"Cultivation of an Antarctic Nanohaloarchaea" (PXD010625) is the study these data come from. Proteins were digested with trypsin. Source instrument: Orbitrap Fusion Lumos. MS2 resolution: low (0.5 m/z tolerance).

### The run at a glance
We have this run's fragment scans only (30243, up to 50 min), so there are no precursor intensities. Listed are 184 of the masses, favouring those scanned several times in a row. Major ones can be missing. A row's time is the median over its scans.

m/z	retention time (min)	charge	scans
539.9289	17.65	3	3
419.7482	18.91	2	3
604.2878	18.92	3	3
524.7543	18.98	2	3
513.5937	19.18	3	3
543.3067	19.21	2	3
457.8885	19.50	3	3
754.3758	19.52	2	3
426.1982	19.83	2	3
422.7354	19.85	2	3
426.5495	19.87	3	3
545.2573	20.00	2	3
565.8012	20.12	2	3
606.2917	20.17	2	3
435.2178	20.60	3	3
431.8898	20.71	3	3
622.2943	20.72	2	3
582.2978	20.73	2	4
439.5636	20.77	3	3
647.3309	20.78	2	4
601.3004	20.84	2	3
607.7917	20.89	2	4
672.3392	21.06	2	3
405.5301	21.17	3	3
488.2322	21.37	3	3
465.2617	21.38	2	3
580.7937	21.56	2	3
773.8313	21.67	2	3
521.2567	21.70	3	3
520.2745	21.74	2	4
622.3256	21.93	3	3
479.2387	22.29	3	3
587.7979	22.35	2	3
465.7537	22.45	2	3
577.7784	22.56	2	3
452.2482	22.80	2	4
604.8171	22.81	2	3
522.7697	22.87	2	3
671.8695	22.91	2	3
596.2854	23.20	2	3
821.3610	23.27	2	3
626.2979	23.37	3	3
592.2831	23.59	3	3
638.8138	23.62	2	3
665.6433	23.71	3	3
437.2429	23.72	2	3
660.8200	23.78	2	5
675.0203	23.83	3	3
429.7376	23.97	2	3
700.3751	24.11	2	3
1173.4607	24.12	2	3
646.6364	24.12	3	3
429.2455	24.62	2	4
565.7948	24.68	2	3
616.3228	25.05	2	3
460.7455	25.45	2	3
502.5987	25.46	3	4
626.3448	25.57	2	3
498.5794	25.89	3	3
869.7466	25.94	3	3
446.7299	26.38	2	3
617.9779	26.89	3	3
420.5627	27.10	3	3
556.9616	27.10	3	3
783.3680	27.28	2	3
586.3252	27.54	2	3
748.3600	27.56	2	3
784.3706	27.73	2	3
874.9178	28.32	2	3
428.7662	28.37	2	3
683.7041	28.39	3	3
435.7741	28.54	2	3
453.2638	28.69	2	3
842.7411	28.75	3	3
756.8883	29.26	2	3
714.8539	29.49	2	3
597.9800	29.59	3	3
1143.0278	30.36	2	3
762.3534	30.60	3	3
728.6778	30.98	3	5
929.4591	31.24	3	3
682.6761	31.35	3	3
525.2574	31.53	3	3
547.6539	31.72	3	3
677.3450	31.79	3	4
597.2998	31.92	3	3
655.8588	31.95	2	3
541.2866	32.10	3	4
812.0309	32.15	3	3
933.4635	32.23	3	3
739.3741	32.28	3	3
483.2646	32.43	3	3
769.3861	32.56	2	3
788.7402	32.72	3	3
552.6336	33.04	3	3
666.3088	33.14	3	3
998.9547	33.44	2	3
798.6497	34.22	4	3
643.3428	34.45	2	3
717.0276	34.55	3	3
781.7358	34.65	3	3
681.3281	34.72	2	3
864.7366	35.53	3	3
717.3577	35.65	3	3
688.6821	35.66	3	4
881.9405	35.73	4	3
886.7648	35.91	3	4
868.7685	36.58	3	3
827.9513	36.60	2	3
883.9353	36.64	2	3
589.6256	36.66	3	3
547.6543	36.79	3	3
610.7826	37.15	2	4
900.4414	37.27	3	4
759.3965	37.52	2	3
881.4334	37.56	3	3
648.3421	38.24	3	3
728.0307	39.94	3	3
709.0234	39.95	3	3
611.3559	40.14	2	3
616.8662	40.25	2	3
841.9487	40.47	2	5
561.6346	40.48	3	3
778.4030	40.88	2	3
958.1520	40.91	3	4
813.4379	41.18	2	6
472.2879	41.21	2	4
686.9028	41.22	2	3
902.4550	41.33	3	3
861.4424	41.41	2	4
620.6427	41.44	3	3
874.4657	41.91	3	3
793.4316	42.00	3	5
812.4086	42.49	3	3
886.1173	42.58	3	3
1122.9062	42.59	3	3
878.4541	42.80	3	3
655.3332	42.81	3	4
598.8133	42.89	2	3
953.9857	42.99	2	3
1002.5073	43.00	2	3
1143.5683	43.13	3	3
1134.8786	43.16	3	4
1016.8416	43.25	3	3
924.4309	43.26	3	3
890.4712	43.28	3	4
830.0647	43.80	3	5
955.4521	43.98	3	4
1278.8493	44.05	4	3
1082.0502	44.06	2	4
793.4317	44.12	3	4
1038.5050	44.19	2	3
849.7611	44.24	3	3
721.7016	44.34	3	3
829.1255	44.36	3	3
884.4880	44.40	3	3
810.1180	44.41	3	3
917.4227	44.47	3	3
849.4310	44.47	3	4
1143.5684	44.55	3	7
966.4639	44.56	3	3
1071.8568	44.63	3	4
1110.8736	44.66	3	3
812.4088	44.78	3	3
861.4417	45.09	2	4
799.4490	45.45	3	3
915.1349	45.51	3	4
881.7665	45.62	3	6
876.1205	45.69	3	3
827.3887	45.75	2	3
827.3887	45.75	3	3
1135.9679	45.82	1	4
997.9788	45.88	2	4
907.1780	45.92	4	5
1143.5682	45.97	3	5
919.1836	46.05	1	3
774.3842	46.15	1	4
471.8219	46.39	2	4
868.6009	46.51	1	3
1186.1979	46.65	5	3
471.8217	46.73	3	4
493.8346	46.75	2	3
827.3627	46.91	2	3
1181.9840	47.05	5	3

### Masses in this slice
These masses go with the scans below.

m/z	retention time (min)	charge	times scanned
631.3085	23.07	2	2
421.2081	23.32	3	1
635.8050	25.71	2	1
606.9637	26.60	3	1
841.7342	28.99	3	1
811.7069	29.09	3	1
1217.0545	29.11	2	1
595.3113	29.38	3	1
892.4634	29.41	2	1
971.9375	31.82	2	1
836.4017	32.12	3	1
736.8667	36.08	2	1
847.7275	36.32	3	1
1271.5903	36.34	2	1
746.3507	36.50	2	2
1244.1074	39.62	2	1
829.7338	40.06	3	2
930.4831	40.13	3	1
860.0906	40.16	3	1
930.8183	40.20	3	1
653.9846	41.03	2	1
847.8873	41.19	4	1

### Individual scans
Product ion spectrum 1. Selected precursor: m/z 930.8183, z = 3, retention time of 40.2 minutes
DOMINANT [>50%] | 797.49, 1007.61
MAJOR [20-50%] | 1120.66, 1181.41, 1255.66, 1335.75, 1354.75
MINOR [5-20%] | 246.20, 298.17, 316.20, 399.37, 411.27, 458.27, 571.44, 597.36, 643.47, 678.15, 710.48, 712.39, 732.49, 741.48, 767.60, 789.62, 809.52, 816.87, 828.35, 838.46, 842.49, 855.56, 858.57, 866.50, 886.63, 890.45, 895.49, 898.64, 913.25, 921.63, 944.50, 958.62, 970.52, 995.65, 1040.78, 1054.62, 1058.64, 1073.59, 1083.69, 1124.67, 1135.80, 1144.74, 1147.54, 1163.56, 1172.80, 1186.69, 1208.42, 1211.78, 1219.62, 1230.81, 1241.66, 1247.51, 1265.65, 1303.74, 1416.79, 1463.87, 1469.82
Matched peaks:
ion	m/z
y2	246.20
y4	458.27
y5	571.44
y7	797.49
y7^2+	399.37
y9	1007.61
y10	1120.66
y12	1335.75
y13	1463.87
y13^2+	732.49
y18^2+	1040.78
y21^2+	1181.41
b3	316.20
b6	597.36
b7	710.48
b3-H2O	298.17
b4-H2O	411.27
First choice: EADLPALEVSDWKSQIPIPELPDAR selected as M+1 (99%)

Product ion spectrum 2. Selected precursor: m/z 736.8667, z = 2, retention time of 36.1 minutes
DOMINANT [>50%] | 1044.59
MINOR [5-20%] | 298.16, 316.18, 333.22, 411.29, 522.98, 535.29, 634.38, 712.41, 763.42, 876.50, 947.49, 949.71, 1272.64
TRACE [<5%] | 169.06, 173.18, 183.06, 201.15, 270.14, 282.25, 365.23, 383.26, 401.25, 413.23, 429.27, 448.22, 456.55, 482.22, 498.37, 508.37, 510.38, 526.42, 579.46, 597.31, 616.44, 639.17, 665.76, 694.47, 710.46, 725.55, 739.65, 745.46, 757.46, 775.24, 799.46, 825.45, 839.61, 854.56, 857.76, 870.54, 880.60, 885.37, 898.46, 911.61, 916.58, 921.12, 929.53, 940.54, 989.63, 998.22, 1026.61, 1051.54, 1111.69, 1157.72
Matched peaks:
ion	m/z
y2	333.22
y3	448.22
y4	535.29
y5	634.38
y6	763.42
y7	876.50
y8	947.49
y9	1044.59
y9^2+	522.98
y10	1157.72
y11	1272.64
b2	201.15
b3	316.18
b6	597.31
b7	710.46
b8	839.61
y9-H2O	1026.61
b2-H2O	183.06
b3-H2O	298.16
b4-H2O	411.29
a4	401.25
First choice: EADLPALEVSDWK (99%)

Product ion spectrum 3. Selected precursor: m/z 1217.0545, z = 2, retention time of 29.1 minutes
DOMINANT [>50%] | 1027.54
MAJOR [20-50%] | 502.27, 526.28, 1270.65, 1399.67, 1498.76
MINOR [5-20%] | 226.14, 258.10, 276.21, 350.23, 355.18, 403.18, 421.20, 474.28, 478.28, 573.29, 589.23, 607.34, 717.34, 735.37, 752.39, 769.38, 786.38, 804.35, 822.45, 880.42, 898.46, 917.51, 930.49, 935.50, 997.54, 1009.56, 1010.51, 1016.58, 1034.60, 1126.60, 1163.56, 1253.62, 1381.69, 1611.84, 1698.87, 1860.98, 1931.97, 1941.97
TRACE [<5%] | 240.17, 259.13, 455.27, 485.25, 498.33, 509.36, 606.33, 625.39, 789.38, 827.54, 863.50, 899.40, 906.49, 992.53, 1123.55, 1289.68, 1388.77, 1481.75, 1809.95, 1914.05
Matched peaks:
ion	m/z
y2	276.21
y4	502.27
y5	573.29
y8	930.49
y9	1027.54
y10	1126.60
y12	1270.65
y13	1399.67
y14	1498.76
y15	1611.84
y16	1698.87
y18	1941.97
b2	258.10
b3	421.20
b6	735.37
b7	822.45
b8	935.50
b9	1034.60
b10	1163.56
b17	1860.98
b18	1931.97
y4-NH3	485.25
y9-H2O	1009.56
y9-NH3	1010.51
y12-NH3	1253.62
y13-H2O	1381.69
y14-NH3	1481.75
y17-NH3	1809.95
b2-H2O	240.17
b3-H2O	403.18
b4-H2O	474.28
b5-H2O	589.23
b6-H2O	717.34
b7-H2O	804.35
b8-H2O	917.51
b9-H2O	1016.58
b12-H2O	1289.68
b13-H2O	1388.77
b18-H2O	1914.05
First choice: EQYADQSLVEGSVPKNDAPEQE (99%)

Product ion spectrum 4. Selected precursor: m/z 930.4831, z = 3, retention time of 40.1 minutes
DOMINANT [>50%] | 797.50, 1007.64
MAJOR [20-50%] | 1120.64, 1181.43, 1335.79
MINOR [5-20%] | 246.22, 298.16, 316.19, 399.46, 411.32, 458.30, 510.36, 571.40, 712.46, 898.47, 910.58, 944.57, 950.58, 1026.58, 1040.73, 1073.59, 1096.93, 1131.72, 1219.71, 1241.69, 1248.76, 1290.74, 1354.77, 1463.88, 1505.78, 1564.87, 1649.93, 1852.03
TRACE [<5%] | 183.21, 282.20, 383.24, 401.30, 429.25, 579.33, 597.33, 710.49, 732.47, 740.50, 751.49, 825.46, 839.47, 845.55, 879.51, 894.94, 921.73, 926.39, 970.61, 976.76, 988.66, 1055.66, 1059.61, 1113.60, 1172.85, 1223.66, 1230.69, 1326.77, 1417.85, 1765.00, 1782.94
Against scan 2, this peptide measures about 1316.71 Da heavier. Shared peaks include that scan's b3, b6, b7 and b8. Moved by the same mass, divided by the ion's charge: scan 2's y2 to 1649.93 (y14 here), y4 to 1852.03 (y16 here), y9^2+ to 1181.43 (y21^2+ here).
Matched peaks:
ion	m/z
y2	246.22
y4	458.30
y5	571.40
y7	797.50
y7^2+	399.46
y8	910.58
y9	1007.64
y10	1120.64
y11	1248.76
y12	1335.79
y13	1463.88
y13^2+	732.47
y14	1649.93
y16	1852.03
y18^2+	1040.73
y21^2+	1181.43
b3	316.19
b4	429.25
b6	597.33
b7	710.49
b8	839.47
b12	1326.77
b16	1782.94
y11-H2O	1230.69
b2-H2O	183.21
b3-H2O	298.16
b6-H2O	579.33
a4	401.30
First choice: EADLPALEVSDWKSQIPIPELPDAR (99%)

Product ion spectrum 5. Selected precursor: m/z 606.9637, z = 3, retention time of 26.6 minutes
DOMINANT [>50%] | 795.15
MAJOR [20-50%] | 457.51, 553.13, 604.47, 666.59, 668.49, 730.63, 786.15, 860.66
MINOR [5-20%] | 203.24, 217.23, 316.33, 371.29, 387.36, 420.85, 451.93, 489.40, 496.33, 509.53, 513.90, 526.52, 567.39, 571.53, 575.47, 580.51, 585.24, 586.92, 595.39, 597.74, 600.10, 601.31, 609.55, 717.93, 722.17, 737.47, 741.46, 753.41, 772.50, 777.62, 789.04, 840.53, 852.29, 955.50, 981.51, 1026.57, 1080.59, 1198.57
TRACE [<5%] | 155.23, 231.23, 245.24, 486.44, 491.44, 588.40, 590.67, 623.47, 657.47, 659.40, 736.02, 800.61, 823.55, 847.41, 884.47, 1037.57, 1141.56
Matched peaks:
ion	m/z
y4	588.40
y8^2+	451.93
y9^2+	509.53
y10^2+	553.13
y11^2+	609.55
y12^2+	666.59
y13^2+	730.63
y14^2+	795.15
y15^2+	860.66
b2	231.23
y8-H2O	884.47
y14-H2O^2+	786.15
b5-NH3	585.24
a2	203.24
First choice: VMEQNLSDLSGGERQR (99%)

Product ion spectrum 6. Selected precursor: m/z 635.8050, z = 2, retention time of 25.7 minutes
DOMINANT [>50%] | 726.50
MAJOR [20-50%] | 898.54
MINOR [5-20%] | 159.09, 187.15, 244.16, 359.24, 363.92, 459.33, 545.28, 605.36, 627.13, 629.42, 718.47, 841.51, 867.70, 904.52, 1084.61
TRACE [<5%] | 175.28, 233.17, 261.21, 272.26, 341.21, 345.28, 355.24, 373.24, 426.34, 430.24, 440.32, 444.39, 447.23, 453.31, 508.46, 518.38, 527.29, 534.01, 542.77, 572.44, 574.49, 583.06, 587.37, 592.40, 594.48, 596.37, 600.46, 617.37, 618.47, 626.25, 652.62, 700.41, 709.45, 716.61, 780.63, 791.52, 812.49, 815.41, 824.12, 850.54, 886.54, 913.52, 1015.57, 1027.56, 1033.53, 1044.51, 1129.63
Matched peaks:
ion	m/z
y4	459.33
y5	572.44
y6	629.42
y7	726.50
y7^2+	363.92
y8	841.51
y9	898.54
y10	1027.56
y11	1084.61
b2	187.15
b3	244.16
b4	373.24
b5	430.24
b6	545.28
b9	812.49
y7-NH3	709.45
b6-H2O	527.29
a2	159.09
a4	345.28
First choice: DAGEGDPGLGQVR (99%)

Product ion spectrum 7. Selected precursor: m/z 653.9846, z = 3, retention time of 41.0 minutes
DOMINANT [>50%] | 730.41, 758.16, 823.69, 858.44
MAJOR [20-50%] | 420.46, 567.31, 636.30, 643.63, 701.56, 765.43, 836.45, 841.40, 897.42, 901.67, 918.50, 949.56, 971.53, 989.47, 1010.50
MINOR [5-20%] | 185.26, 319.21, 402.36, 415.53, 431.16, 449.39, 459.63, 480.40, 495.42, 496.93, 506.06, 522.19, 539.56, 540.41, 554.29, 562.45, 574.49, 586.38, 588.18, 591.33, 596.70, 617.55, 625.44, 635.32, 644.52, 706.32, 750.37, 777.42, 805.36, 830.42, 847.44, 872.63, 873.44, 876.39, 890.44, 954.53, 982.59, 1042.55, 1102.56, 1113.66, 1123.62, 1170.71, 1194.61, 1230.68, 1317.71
Matched peaks:
ion	m/z
y3	319.21
y5	567.31
y6	730.41
y7	858.44
y8	971.53
y9	1042.55
y9^2+	522.19
y10	1113.66
y11	1170.71
y12	1317.71
b8	847.44
b9	918.50
b9^2+	459.63
b10	989.47
b10^2+	495.42
b11	1102.56
b12	1230.68
y4-H2O	402.36
y8-NH3	954.53
b8-NH3	830.42
a2	185.26
First choice: IVDGEEFGAALQYFTGSR (99%)

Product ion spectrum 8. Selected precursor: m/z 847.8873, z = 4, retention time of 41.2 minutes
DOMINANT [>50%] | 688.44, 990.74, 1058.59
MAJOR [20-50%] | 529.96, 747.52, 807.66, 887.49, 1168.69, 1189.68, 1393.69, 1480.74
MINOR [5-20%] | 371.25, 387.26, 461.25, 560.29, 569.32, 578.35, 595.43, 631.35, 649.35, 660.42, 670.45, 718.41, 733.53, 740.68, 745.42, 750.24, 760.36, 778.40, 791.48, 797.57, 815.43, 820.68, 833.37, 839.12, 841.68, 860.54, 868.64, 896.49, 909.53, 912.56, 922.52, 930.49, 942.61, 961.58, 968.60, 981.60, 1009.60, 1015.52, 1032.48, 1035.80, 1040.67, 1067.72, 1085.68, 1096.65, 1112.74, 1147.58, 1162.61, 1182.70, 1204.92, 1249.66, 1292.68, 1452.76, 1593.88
Matched peaks:
ion	m/z
y6	688.44
y8	860.54
y9	961.58
y10	1058.59
y10^2+	529.96
y11	1189.68
y11^2+	595.43
y13	1393.69
y14	1480.74
y15	1593.88
y15^2+	797.57
y17^2+	868.64
y19^2+	990.74
y21^2+	1112.74
b5	578.35
b6	649.35
b7	778.40
y6-H2O	670.45
b4-H2O	461.25
b5-H2O	560.29
b6-H2O	631.35
b7-H2O	760.36
b11-H2O	1147.58
First choice: EYDAVAEAMANDEPFAALSGFMPTGDPHIGHK (99%)

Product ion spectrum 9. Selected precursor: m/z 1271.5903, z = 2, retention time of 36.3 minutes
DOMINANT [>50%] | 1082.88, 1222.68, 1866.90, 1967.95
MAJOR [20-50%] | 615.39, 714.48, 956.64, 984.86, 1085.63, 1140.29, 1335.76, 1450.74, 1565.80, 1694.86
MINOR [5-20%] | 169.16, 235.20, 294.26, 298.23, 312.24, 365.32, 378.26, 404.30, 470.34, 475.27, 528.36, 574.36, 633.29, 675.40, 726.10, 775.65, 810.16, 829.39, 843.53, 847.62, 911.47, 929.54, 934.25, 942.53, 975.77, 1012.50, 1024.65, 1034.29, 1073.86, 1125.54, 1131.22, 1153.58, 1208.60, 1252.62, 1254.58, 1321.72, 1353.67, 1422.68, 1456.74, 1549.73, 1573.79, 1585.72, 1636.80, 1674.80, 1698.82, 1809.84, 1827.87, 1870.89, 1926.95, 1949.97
Matched peaks:
ion	m/z
y2	294.26
y3	365.32
y4	528.36
y5	615.39
y6	714.48
y7	843.53
y8	956.64
y9	1085.63
y10	1222.68
y11	1335.76
y12	1450.74
y12^2+	726.10
y13	1565.80
y14	1694.86
y15	1809.84
y16	1866.90
y16^2+	934.25
y17	1967.95
y17^2+	984.86
y18^2+	1034.29
y19^2+	1082.88
y20^2+	1140.29
b3	378.26
b4	475.27
b5	574.36
b6	675.40
b8	847.62
b13	1456.74
b14	1585.72
b15	1698.82
b16	1827.87
b17	1926.95
y17-H2O	1949.97
y20-H2O^2+	1131.22
b8-H2O	829.39
a2	235.20
First choice: VYDPVTGDEDDIHELEVSYAFK selected as M+1 (99%)

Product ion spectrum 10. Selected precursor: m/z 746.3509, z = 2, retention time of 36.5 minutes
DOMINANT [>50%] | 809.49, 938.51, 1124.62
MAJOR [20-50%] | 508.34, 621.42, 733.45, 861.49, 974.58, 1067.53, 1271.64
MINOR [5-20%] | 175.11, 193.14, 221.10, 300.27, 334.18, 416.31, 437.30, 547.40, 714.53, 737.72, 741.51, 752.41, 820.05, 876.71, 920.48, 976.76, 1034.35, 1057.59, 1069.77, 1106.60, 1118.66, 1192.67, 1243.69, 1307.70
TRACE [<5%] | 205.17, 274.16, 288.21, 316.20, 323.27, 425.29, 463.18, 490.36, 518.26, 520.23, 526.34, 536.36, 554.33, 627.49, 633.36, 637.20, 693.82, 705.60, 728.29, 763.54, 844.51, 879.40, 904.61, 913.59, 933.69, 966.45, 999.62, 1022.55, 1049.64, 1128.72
Matched peaks:
ion	m/z
y1	175.11
y2	274.16
y3	437.30
y4	508.34
y5	621.42
y6	752.41
y7	809.49
y8	938.51
y9	1067.53
y10	1124.62
y11	1271.64
b2	221.10
b4	425.29
b5	554.33
y4-H2O	490.36
y8-H2O	920.48
y9-H2O	1049.64
y10-H2O	1106.60
b5-H2O	536.36
b9-H2O	966.45
a2	193.14
a5	526.34
First choice: GYFGEEGMLAYVR (99%)

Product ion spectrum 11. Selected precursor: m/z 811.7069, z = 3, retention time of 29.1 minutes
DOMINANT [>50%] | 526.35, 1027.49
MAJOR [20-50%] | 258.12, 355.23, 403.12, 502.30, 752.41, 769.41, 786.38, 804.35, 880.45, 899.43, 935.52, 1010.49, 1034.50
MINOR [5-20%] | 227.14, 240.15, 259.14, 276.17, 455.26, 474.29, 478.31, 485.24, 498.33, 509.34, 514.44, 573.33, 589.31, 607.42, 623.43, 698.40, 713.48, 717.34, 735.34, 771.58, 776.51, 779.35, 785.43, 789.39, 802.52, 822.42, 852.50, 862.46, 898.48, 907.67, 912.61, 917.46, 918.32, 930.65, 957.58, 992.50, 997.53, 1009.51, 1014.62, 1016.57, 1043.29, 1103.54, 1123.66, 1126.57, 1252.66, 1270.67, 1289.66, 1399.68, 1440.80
The same neutral mass as scan 3, in a different charge state and at about the same time. Shared peaks include scan 3's b9, y2, y4, y5, y9, y10, y12 and y13.
Matched peaks:
ion	m/z
y2	276.17
y4	502.30
y5	573.33
y7	802.52
y9	1027.49
y9^2+	514.44
y10	1126.57
y12	1270.67
y13	1399.68
b2	258.12
b6	735.34
b7	822.42
b8	935.52
b9	1034.50
b14^2+	752.41
y4-NH3	485.24
y8-H2O	912.61
y9-H2O	1009.51
y9-NH3	1010.49
y12-H2O	1252.66
b2-H2O	240.15
b3-H2O	403.12
b4-H2O	474.29
b5-H2O	589.31
b6-H2O	717.34
b7-H2O	804.35
b8-H2O	917.46
b9-H2O	1016.57
b12-H2O	1289.66
b18-H2O^2+	957.58
y11^2+ or b5	607.42
b8-H2O 13C	918.32
First choice: EQYADQSLVEGSVPKNDAPEQE (99%)

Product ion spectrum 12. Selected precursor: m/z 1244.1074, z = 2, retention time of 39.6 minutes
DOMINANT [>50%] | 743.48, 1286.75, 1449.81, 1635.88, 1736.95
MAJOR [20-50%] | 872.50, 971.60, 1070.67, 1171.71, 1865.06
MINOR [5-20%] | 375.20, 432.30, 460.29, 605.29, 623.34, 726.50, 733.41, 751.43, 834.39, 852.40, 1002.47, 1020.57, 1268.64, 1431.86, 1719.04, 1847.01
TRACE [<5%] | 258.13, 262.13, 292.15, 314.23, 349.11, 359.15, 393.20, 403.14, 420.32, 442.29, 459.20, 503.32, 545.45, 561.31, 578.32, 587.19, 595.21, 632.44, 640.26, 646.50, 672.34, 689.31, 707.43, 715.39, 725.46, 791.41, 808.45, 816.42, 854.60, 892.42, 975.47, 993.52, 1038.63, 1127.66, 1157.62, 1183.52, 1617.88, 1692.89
Matched peaks:
ion	m/z
y2	262.13
y3	375.20
y4	432.30
y5	545.45
y6	646.50
y7	743.48
y8	872.50
y9	971.60
y10	1070.67
y11	1171.71
y12	1286.75
y13	1449.81
y14	1635.88
y15	1736.95
y16	1865.06
b4	460.29
b5	623.34
b6	751.43
b7	852.40
b8	1038.63
y7-NH3	726.50
y8-H2O	854.60
y12-H2O	1268.64
y13-H2O	1431.86
y14-H2O	1617.88
y15-H2O	1719.04
y16-H2O	1847.01
b3-H2O	314.23
b4-H2O	442.29
b5-H2O	605.29
b6-H2O	733.41
b7-H2O	834.39
b8-H2O	1020.57
b9-H2O	1183.52
First choice: TTEQYQTWYDTVVEPTLGLSR (99%)

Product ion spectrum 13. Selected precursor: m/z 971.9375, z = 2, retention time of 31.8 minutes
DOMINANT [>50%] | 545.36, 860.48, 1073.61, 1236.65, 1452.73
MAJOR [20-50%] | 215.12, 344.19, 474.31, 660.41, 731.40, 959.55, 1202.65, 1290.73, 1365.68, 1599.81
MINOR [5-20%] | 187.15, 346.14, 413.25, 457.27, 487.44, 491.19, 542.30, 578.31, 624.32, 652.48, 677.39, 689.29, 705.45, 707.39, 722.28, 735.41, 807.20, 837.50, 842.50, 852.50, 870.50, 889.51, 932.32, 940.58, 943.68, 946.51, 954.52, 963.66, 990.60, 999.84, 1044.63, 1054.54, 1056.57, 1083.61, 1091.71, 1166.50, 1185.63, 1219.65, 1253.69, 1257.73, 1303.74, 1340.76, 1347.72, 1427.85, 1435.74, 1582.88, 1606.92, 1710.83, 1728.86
Matched peaks:
ion	m/z
y4	474.31
y5	545.36
y6	660.41
y7	731.40
y8	860.48
y9	959.55
y10	1073.61
y11	1236.65
y12	1365.68
y13	1452.73
y14	1599.81
y15	1728.86
b2	215.12
b3	344.19
b4	491.19
b5	578.31
b6	707.39
b7	870.50
b9	1083.61
y4-NH3	457.27
y10-NH3	1056.57
y11-NH3	1219.65
y12-H2O	1347.72
y13-NH3	1435.74
y14-NH3	1582.88
y15-H2O	1710.83
b6-H2O	689.29
b7-H2O	852.50
a2	187.15
y8-H2O or a7	842.50
First choice: DVEFSEYNVEADAPTTR (99%)

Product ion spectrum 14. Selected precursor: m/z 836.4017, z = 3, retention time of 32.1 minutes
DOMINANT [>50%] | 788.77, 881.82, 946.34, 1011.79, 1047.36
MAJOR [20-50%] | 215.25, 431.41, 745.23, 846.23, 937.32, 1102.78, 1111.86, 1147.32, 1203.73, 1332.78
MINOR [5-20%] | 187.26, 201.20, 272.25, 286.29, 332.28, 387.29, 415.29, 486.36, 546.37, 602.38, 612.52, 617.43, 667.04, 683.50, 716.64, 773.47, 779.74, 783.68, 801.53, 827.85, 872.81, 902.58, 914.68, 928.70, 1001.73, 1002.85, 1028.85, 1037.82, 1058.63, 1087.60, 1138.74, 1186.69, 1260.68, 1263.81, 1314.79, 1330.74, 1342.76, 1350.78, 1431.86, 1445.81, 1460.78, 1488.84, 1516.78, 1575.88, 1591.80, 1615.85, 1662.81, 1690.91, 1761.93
Matched peaks:
ion	m/z
y5	431.41
y6	546.37
y8	801.53
y9	914.68
y10	1001.73
y11	1102.78
y12	1203.73
y12^2+	602.38
y13	1332.78
y13^2+	667.04
y14	1431.86
y14^2+	716.64
y15	1488.84
y15^2+	745.23
y16	1575.88
y16^2+	788.77
y17	1690.91
y17^2+	846.23
y18	1761.93
y18^2+	881.82
y19^2+	946.34
y20^2+	1011.79
y21^2+	1047.36
y22^2+	1111.86
y23^2+	1147.32
b2	215.25
b3	286.29
b4	415.29
b5	486.36
b6	617.43
y8-H2O	783.68
y12-NH3	1186.69
y13-H2O	1314.79
y16-H2O^2+	779.74
y19-H2O^2+	937.32
a2	187.26
a4	387.29
y10 13C	1002.85
First choice: DVAEAMEADSGVETTSLRVDGGAVK (99%)

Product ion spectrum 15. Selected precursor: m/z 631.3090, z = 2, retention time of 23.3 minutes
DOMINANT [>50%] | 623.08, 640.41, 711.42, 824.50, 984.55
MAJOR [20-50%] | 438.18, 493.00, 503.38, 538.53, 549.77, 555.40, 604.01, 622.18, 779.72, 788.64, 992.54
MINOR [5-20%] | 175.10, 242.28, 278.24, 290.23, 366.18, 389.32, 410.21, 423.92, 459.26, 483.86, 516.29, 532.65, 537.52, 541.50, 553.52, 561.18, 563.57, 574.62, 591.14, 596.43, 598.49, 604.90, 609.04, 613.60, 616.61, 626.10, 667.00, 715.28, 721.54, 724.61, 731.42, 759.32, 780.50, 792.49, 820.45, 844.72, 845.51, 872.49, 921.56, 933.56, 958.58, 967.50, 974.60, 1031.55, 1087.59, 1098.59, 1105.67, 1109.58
Matched peaks:
ion	m/z
y1	175.10
y3	389.32
y4	503.38
y5	640.41
y6	711.42
y7	824.50
y8	984.55
y8^2+	493.00
y9	1098.59
y9^2+	549.77
b2	278.24
b3	438.18
b6	759.32
b8	974.60
b9	1087.59
y8-NH3	967.50
a3	410.21
a6	731.42
First choice: YNC[+57.0215]LAHNTIR (99%)

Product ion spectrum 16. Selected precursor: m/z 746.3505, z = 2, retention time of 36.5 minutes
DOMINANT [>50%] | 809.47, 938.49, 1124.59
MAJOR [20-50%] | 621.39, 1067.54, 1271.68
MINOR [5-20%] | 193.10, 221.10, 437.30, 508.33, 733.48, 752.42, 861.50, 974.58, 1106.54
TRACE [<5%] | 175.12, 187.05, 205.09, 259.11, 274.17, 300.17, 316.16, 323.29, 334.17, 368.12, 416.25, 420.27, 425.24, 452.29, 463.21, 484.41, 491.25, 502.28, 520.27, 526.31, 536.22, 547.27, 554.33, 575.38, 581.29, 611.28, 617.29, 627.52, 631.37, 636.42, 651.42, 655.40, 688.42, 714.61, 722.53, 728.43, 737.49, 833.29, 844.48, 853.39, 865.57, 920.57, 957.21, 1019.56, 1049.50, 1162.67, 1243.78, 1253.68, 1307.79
Same precursor as scan 10 and at about the same time. The peaks in common include scan 10's y4, y5, y6, y7, y8, y9, y10 and y11.
Matched peaks:
ion	m/z
y1	175.12
y2	274.17
y3	437.30
y4	508.33
y5	621.39
y6	752.42
y7	809.47
y8	938.49
y9	1067.54
y10	1124.59
y11	1271.68
y11^2+	636.42
b2	221.10
b3	368.12
b4	425.24
y4-NH3	491.25
y8-H2O	920.57
y9-H2O	1049.50
y10-H2O	1106.54
b5-H2O	536.22
a2	193.10
a5	526.31
p-H2O^2+	737.49
First choice: GYFGEEGMLAYVR (99%)

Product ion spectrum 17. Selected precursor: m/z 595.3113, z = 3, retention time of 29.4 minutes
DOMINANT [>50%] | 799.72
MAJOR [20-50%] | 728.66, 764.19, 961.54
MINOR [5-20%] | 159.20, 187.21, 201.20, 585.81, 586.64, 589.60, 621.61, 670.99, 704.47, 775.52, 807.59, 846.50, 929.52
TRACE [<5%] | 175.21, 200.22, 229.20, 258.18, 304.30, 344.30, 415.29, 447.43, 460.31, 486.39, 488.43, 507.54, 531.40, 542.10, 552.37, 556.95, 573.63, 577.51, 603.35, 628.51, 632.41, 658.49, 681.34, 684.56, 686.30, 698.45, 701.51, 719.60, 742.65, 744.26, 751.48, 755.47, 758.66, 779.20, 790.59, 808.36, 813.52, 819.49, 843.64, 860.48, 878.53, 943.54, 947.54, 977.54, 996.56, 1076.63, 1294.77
Matched peaks:
ion	m/z
y1	175.21
y2	304.30
y8^2+	507.54
y9^2+	556.95
y10^2+	621.61
y11^2+	670.99
y12^2+	728.66
y13^2+	764.19
y14^2+	799.72
b2	187.21
b3	258.18
b11^2+	577.51
a2	159.20
First choice: SVAADVEVPREVVEER (99%)

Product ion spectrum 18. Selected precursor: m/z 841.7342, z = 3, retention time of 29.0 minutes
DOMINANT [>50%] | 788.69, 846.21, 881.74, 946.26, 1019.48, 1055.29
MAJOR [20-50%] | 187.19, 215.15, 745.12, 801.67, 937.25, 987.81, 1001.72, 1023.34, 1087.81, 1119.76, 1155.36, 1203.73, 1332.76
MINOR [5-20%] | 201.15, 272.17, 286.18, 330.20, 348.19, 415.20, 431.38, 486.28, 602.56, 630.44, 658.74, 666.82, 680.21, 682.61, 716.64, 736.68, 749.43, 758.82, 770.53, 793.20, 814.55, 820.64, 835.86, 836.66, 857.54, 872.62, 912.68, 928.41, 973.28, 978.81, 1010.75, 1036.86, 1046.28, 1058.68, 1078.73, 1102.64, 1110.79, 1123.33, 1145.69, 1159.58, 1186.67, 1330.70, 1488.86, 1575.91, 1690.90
Relative to scan 14, the neutral mass is about 16.00 Da heavier. Shared peaks include scan 14's y15, y15^2+, y16, y16^2+, y17, y17^2+, y18^2+ and y19^2+. Shifted by that mass, divided by the ion's charge: that scan's y20^2+ to 1019.48, y21^2+ to 1055.29, y22^2+ to 1119.76, y23^2+ to 1155.36.
Matched peaks:
ion	m/z
y5	431.38
y10	1001.72
y11	1102.64
y12	1203.73
y12^2+	602.56
y13	1332.76
y13^2+	666.82
y14^2+	716.64
y15	1488.86
y15^2+	745.12
y16	1575.91
y16^2+	788.69
y17	1690.90
y17^2+	846.21
y18^2+	881.74
y19^2+	946.26
y20^2+	1019.48
y20^3+	680.21
y21^2+	1055.29
y22^2+	1119.76
y23^2+	1155.36
y23^3+	770.53
b2	215.15
b3	286.18
b4	415.20
b5	486.28
y12-NH3	1186.67
y18-H2O^2+	872.62
y19-H2O^2+	937.25
y20-H2O^2+	1010.75
y22-H2O^2+	1110.79
a2	187.19
p-H2O^3+	835.86
First choice: DVAEAM[+15.9949]EADSGVETTSLRVDGGAVK (99%)

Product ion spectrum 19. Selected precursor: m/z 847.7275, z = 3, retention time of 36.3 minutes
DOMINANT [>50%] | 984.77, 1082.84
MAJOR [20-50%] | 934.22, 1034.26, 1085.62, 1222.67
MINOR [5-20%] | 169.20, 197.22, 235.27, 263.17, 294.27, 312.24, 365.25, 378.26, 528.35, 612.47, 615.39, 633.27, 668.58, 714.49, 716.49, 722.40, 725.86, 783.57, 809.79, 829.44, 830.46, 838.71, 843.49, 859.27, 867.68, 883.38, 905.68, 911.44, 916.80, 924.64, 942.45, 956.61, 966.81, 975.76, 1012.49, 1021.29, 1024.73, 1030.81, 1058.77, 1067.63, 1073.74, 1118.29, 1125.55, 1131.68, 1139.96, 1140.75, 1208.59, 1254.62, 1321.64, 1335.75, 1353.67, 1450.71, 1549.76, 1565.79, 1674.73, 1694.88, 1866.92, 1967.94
Matched peaks:
ion	m/z
y2	294.27
y3	365.25
y4	528.35
y5	615.39
y6	714.49
y7	843.49
y8	956.61
y9	1085.62
y10	1222.67
y11	1335.75
y11^2+	668.58
y12	1450.71
y12^2+	725.86
y13	1565.79
y13^2+	783.57
y14	1694.88
y16	1866.92
y16^2+	934.22
y17	1967.94
y17^2+	984.77
y18^2+	1034.26
y19^2+	1082.84
y19^3+	722.40
y20^2+	1139.96
b2	263.17
b3	378.26
y9-H2O	1067.63
y19-H2O^2+	1073.74
b8-H2O	829.44
a2	235.27
y15^2+ or b16-H2O^2+	905.68
b8-H2O 13C	830.46
First choice: VYDPVTGDEDDIHELEVSYAFK (99%)

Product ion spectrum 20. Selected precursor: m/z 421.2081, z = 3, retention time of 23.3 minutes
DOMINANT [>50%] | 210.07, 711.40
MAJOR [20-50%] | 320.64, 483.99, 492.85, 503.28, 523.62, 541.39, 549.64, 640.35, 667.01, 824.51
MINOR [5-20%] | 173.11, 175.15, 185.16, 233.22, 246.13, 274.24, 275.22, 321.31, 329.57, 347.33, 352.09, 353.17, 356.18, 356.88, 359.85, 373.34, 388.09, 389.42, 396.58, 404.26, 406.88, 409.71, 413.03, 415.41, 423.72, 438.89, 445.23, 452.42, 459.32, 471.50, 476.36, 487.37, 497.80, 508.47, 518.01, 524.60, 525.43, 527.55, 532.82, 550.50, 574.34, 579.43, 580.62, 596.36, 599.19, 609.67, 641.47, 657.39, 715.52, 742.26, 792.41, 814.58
The same neutral mass as scan 15, in a different charge state and at about the same time. Recurring here: that scan's y1, y4, y5, y6, y7, y8^2+ and y9^2+.
Matched peaks:
ion	m/z
y1	175.15
y4	503.28
y5	640.35
y5^2+	320.64
y6	711.40
y6^2+	356.18
y7	824.51
y7^2+	413.03
y8^2+	492.85
y9^2+	549.64
b6-NH3	742.26
p-H2O^3+	415.41
y5 13C	641.47
First choice: YNC[+57.0215]LAHNTIR (99%)

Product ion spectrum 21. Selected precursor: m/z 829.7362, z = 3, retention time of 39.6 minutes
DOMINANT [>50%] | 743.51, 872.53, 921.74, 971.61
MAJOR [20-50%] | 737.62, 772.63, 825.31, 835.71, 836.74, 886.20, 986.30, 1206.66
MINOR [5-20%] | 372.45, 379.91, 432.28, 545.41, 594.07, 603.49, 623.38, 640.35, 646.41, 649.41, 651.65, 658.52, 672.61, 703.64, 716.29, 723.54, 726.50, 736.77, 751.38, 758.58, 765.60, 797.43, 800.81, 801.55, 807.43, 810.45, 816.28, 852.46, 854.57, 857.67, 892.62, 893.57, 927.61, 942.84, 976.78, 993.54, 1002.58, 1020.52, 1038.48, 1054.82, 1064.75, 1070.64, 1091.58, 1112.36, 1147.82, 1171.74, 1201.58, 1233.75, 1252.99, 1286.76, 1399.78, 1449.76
Same neutral mass as scan 12, in a different charge state and at about the same time. Shared peaks include that scan's y6, y7, y8, y9, y10, y11, y12 and y13.
Matched peaks:
ion	m/z
y4	432.28
y5	545.41
y6	646.41
y7	743.51
y7^2+	372.45
y8	872.53
y9	971.61
y10	1070.64
y11	1171.74
y12	1286.76
y13	1449.76
b5	623.38
b6	751.38
b7	852.46
b8	1038.48
b9	1201.58
b15^2+	921.74
y7-NH3	726.50
y8-H2O	854.57
b8-H2O	1020.52
First choice: TTEQYQTWYDTVVEPTLGLSR (99%)

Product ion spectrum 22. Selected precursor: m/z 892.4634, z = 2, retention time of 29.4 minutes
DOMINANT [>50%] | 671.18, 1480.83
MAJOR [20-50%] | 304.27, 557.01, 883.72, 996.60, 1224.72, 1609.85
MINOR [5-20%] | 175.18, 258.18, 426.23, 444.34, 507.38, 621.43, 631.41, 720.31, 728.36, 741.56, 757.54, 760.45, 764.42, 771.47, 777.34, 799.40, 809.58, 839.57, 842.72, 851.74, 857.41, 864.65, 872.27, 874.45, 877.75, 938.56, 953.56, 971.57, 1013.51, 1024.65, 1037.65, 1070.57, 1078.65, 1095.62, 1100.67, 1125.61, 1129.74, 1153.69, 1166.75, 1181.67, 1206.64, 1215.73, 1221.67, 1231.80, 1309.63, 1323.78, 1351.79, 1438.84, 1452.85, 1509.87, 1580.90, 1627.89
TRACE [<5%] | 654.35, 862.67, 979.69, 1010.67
Same neutral mass as scan 17, in a different charge state and at about the same time. Recurring here: that scan's y1, y2, y8^2+, y9^2+, y10^2+, y11^2+, y12^2+ and y14^2+.
Matched peaks:
ion	m/z
y1	175.18
y2	304.27
y5	631.41
y6	760.45
y8	1013.51
y8^2+	507.38
y9^2+	557.01
y10^2+	621.43
y11^2+	671.18
y12^2+	728.36
y14^2+	799.40
b3	258.18
b5	444.34
b8	771.47
b10	1024.65
b11	1153.69
b13	1351.79
b14	1480.83
b15	1609.85
y9-NH3	1095.62
y12-NH3	1438.84
y13-NH3	1509.87
y14-NH3	1580.90
b5-H2O	426.23
b7-H2O	654.35
a11	1125.61
a14	1452.85
y8-NH3 or a10	996.60
y10-NH3 or a12	1224.72
y11-NH3 or a13	1323.78
p-H2O^2+	883.72
First choice: SVAADVEVPREVVEER (99%)

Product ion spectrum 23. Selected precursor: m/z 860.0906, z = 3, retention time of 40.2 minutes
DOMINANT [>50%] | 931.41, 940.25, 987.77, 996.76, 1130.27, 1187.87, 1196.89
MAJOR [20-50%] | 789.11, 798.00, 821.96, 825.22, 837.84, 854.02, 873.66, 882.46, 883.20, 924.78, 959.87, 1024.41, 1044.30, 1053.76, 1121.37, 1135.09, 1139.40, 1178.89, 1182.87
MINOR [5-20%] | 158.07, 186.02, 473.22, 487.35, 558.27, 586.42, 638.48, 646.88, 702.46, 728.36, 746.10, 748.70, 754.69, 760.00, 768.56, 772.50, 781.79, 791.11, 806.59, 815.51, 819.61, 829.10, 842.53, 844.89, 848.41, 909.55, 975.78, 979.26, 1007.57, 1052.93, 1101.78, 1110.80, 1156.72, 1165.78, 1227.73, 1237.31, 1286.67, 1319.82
Matched peaks:
ion	m/z
y4	487.35
y10^2+	646.88
y15^2+	882.46
y16^2+	940.25
y17^2+	996.76
y18^2+	1052.93
y19^2+	1110.80
y20^2+	1139.40
y20^3+	760.00
y21^2+	1196.89
y22^3+	821.96
b2	186.02
b5	473.22
b15^2+	789.11
y15-H2O^2+	873.66
a6	558.27
a2 or y1-NH3	158.07
p-H2O^3+	854.02
First choice: NADGDIIDALATDYERLEDGRVR selected as M+1 (99%)

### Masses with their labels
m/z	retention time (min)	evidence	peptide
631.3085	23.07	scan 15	YNC[+57.0215]LAHNTIR
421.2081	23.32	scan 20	YNC[+57.0215]LAHNTIR
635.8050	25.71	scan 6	DAGEGDPGLGQVR
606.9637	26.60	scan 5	VMEQNLSDLSGGERQR
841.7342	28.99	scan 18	DVAEAM[+15.9949]EADSGVETTSLRVDGGAVK
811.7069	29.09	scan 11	EQYADQSLVEGSVPKNDAPEQE
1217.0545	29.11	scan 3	EQYADQSLVEGSVPKNDAPEQE
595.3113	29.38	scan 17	SVAADVEVPREVVEER
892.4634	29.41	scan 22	SVAADVEVPREVVEER
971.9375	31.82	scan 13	DVEFSEYNVEADAPTTR
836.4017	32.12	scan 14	DVAEAMEADSGVETTSLRVDGGAVK
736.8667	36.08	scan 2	EADLPALEVSDWK
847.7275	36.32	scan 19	VYDPVTGDEDDIHELEVSYAFK
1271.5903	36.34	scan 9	VYDPVTGDEDDIHELEVSYAFK selected as M+1
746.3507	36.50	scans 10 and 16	GYFGEEGMLAYVR
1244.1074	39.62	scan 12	TTEQYQTWYDTVVEPTLGLSR
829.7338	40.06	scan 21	TTEQYQTWYDTVVEPTLGLSR
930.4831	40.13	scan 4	EADLPALEVSDWKSQIPIPELPDAR
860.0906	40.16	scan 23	NADGDIIDALATDYERLEDGRVR selected as M+1
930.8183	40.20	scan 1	EADLPALEVSDWKSQIPIPELPDAR selected as M+1
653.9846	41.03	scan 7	IVDGEEFGAALQYFTGSR
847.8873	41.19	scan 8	EYDAVAEAMANDEPFAALSGFMPTGDPHIGHK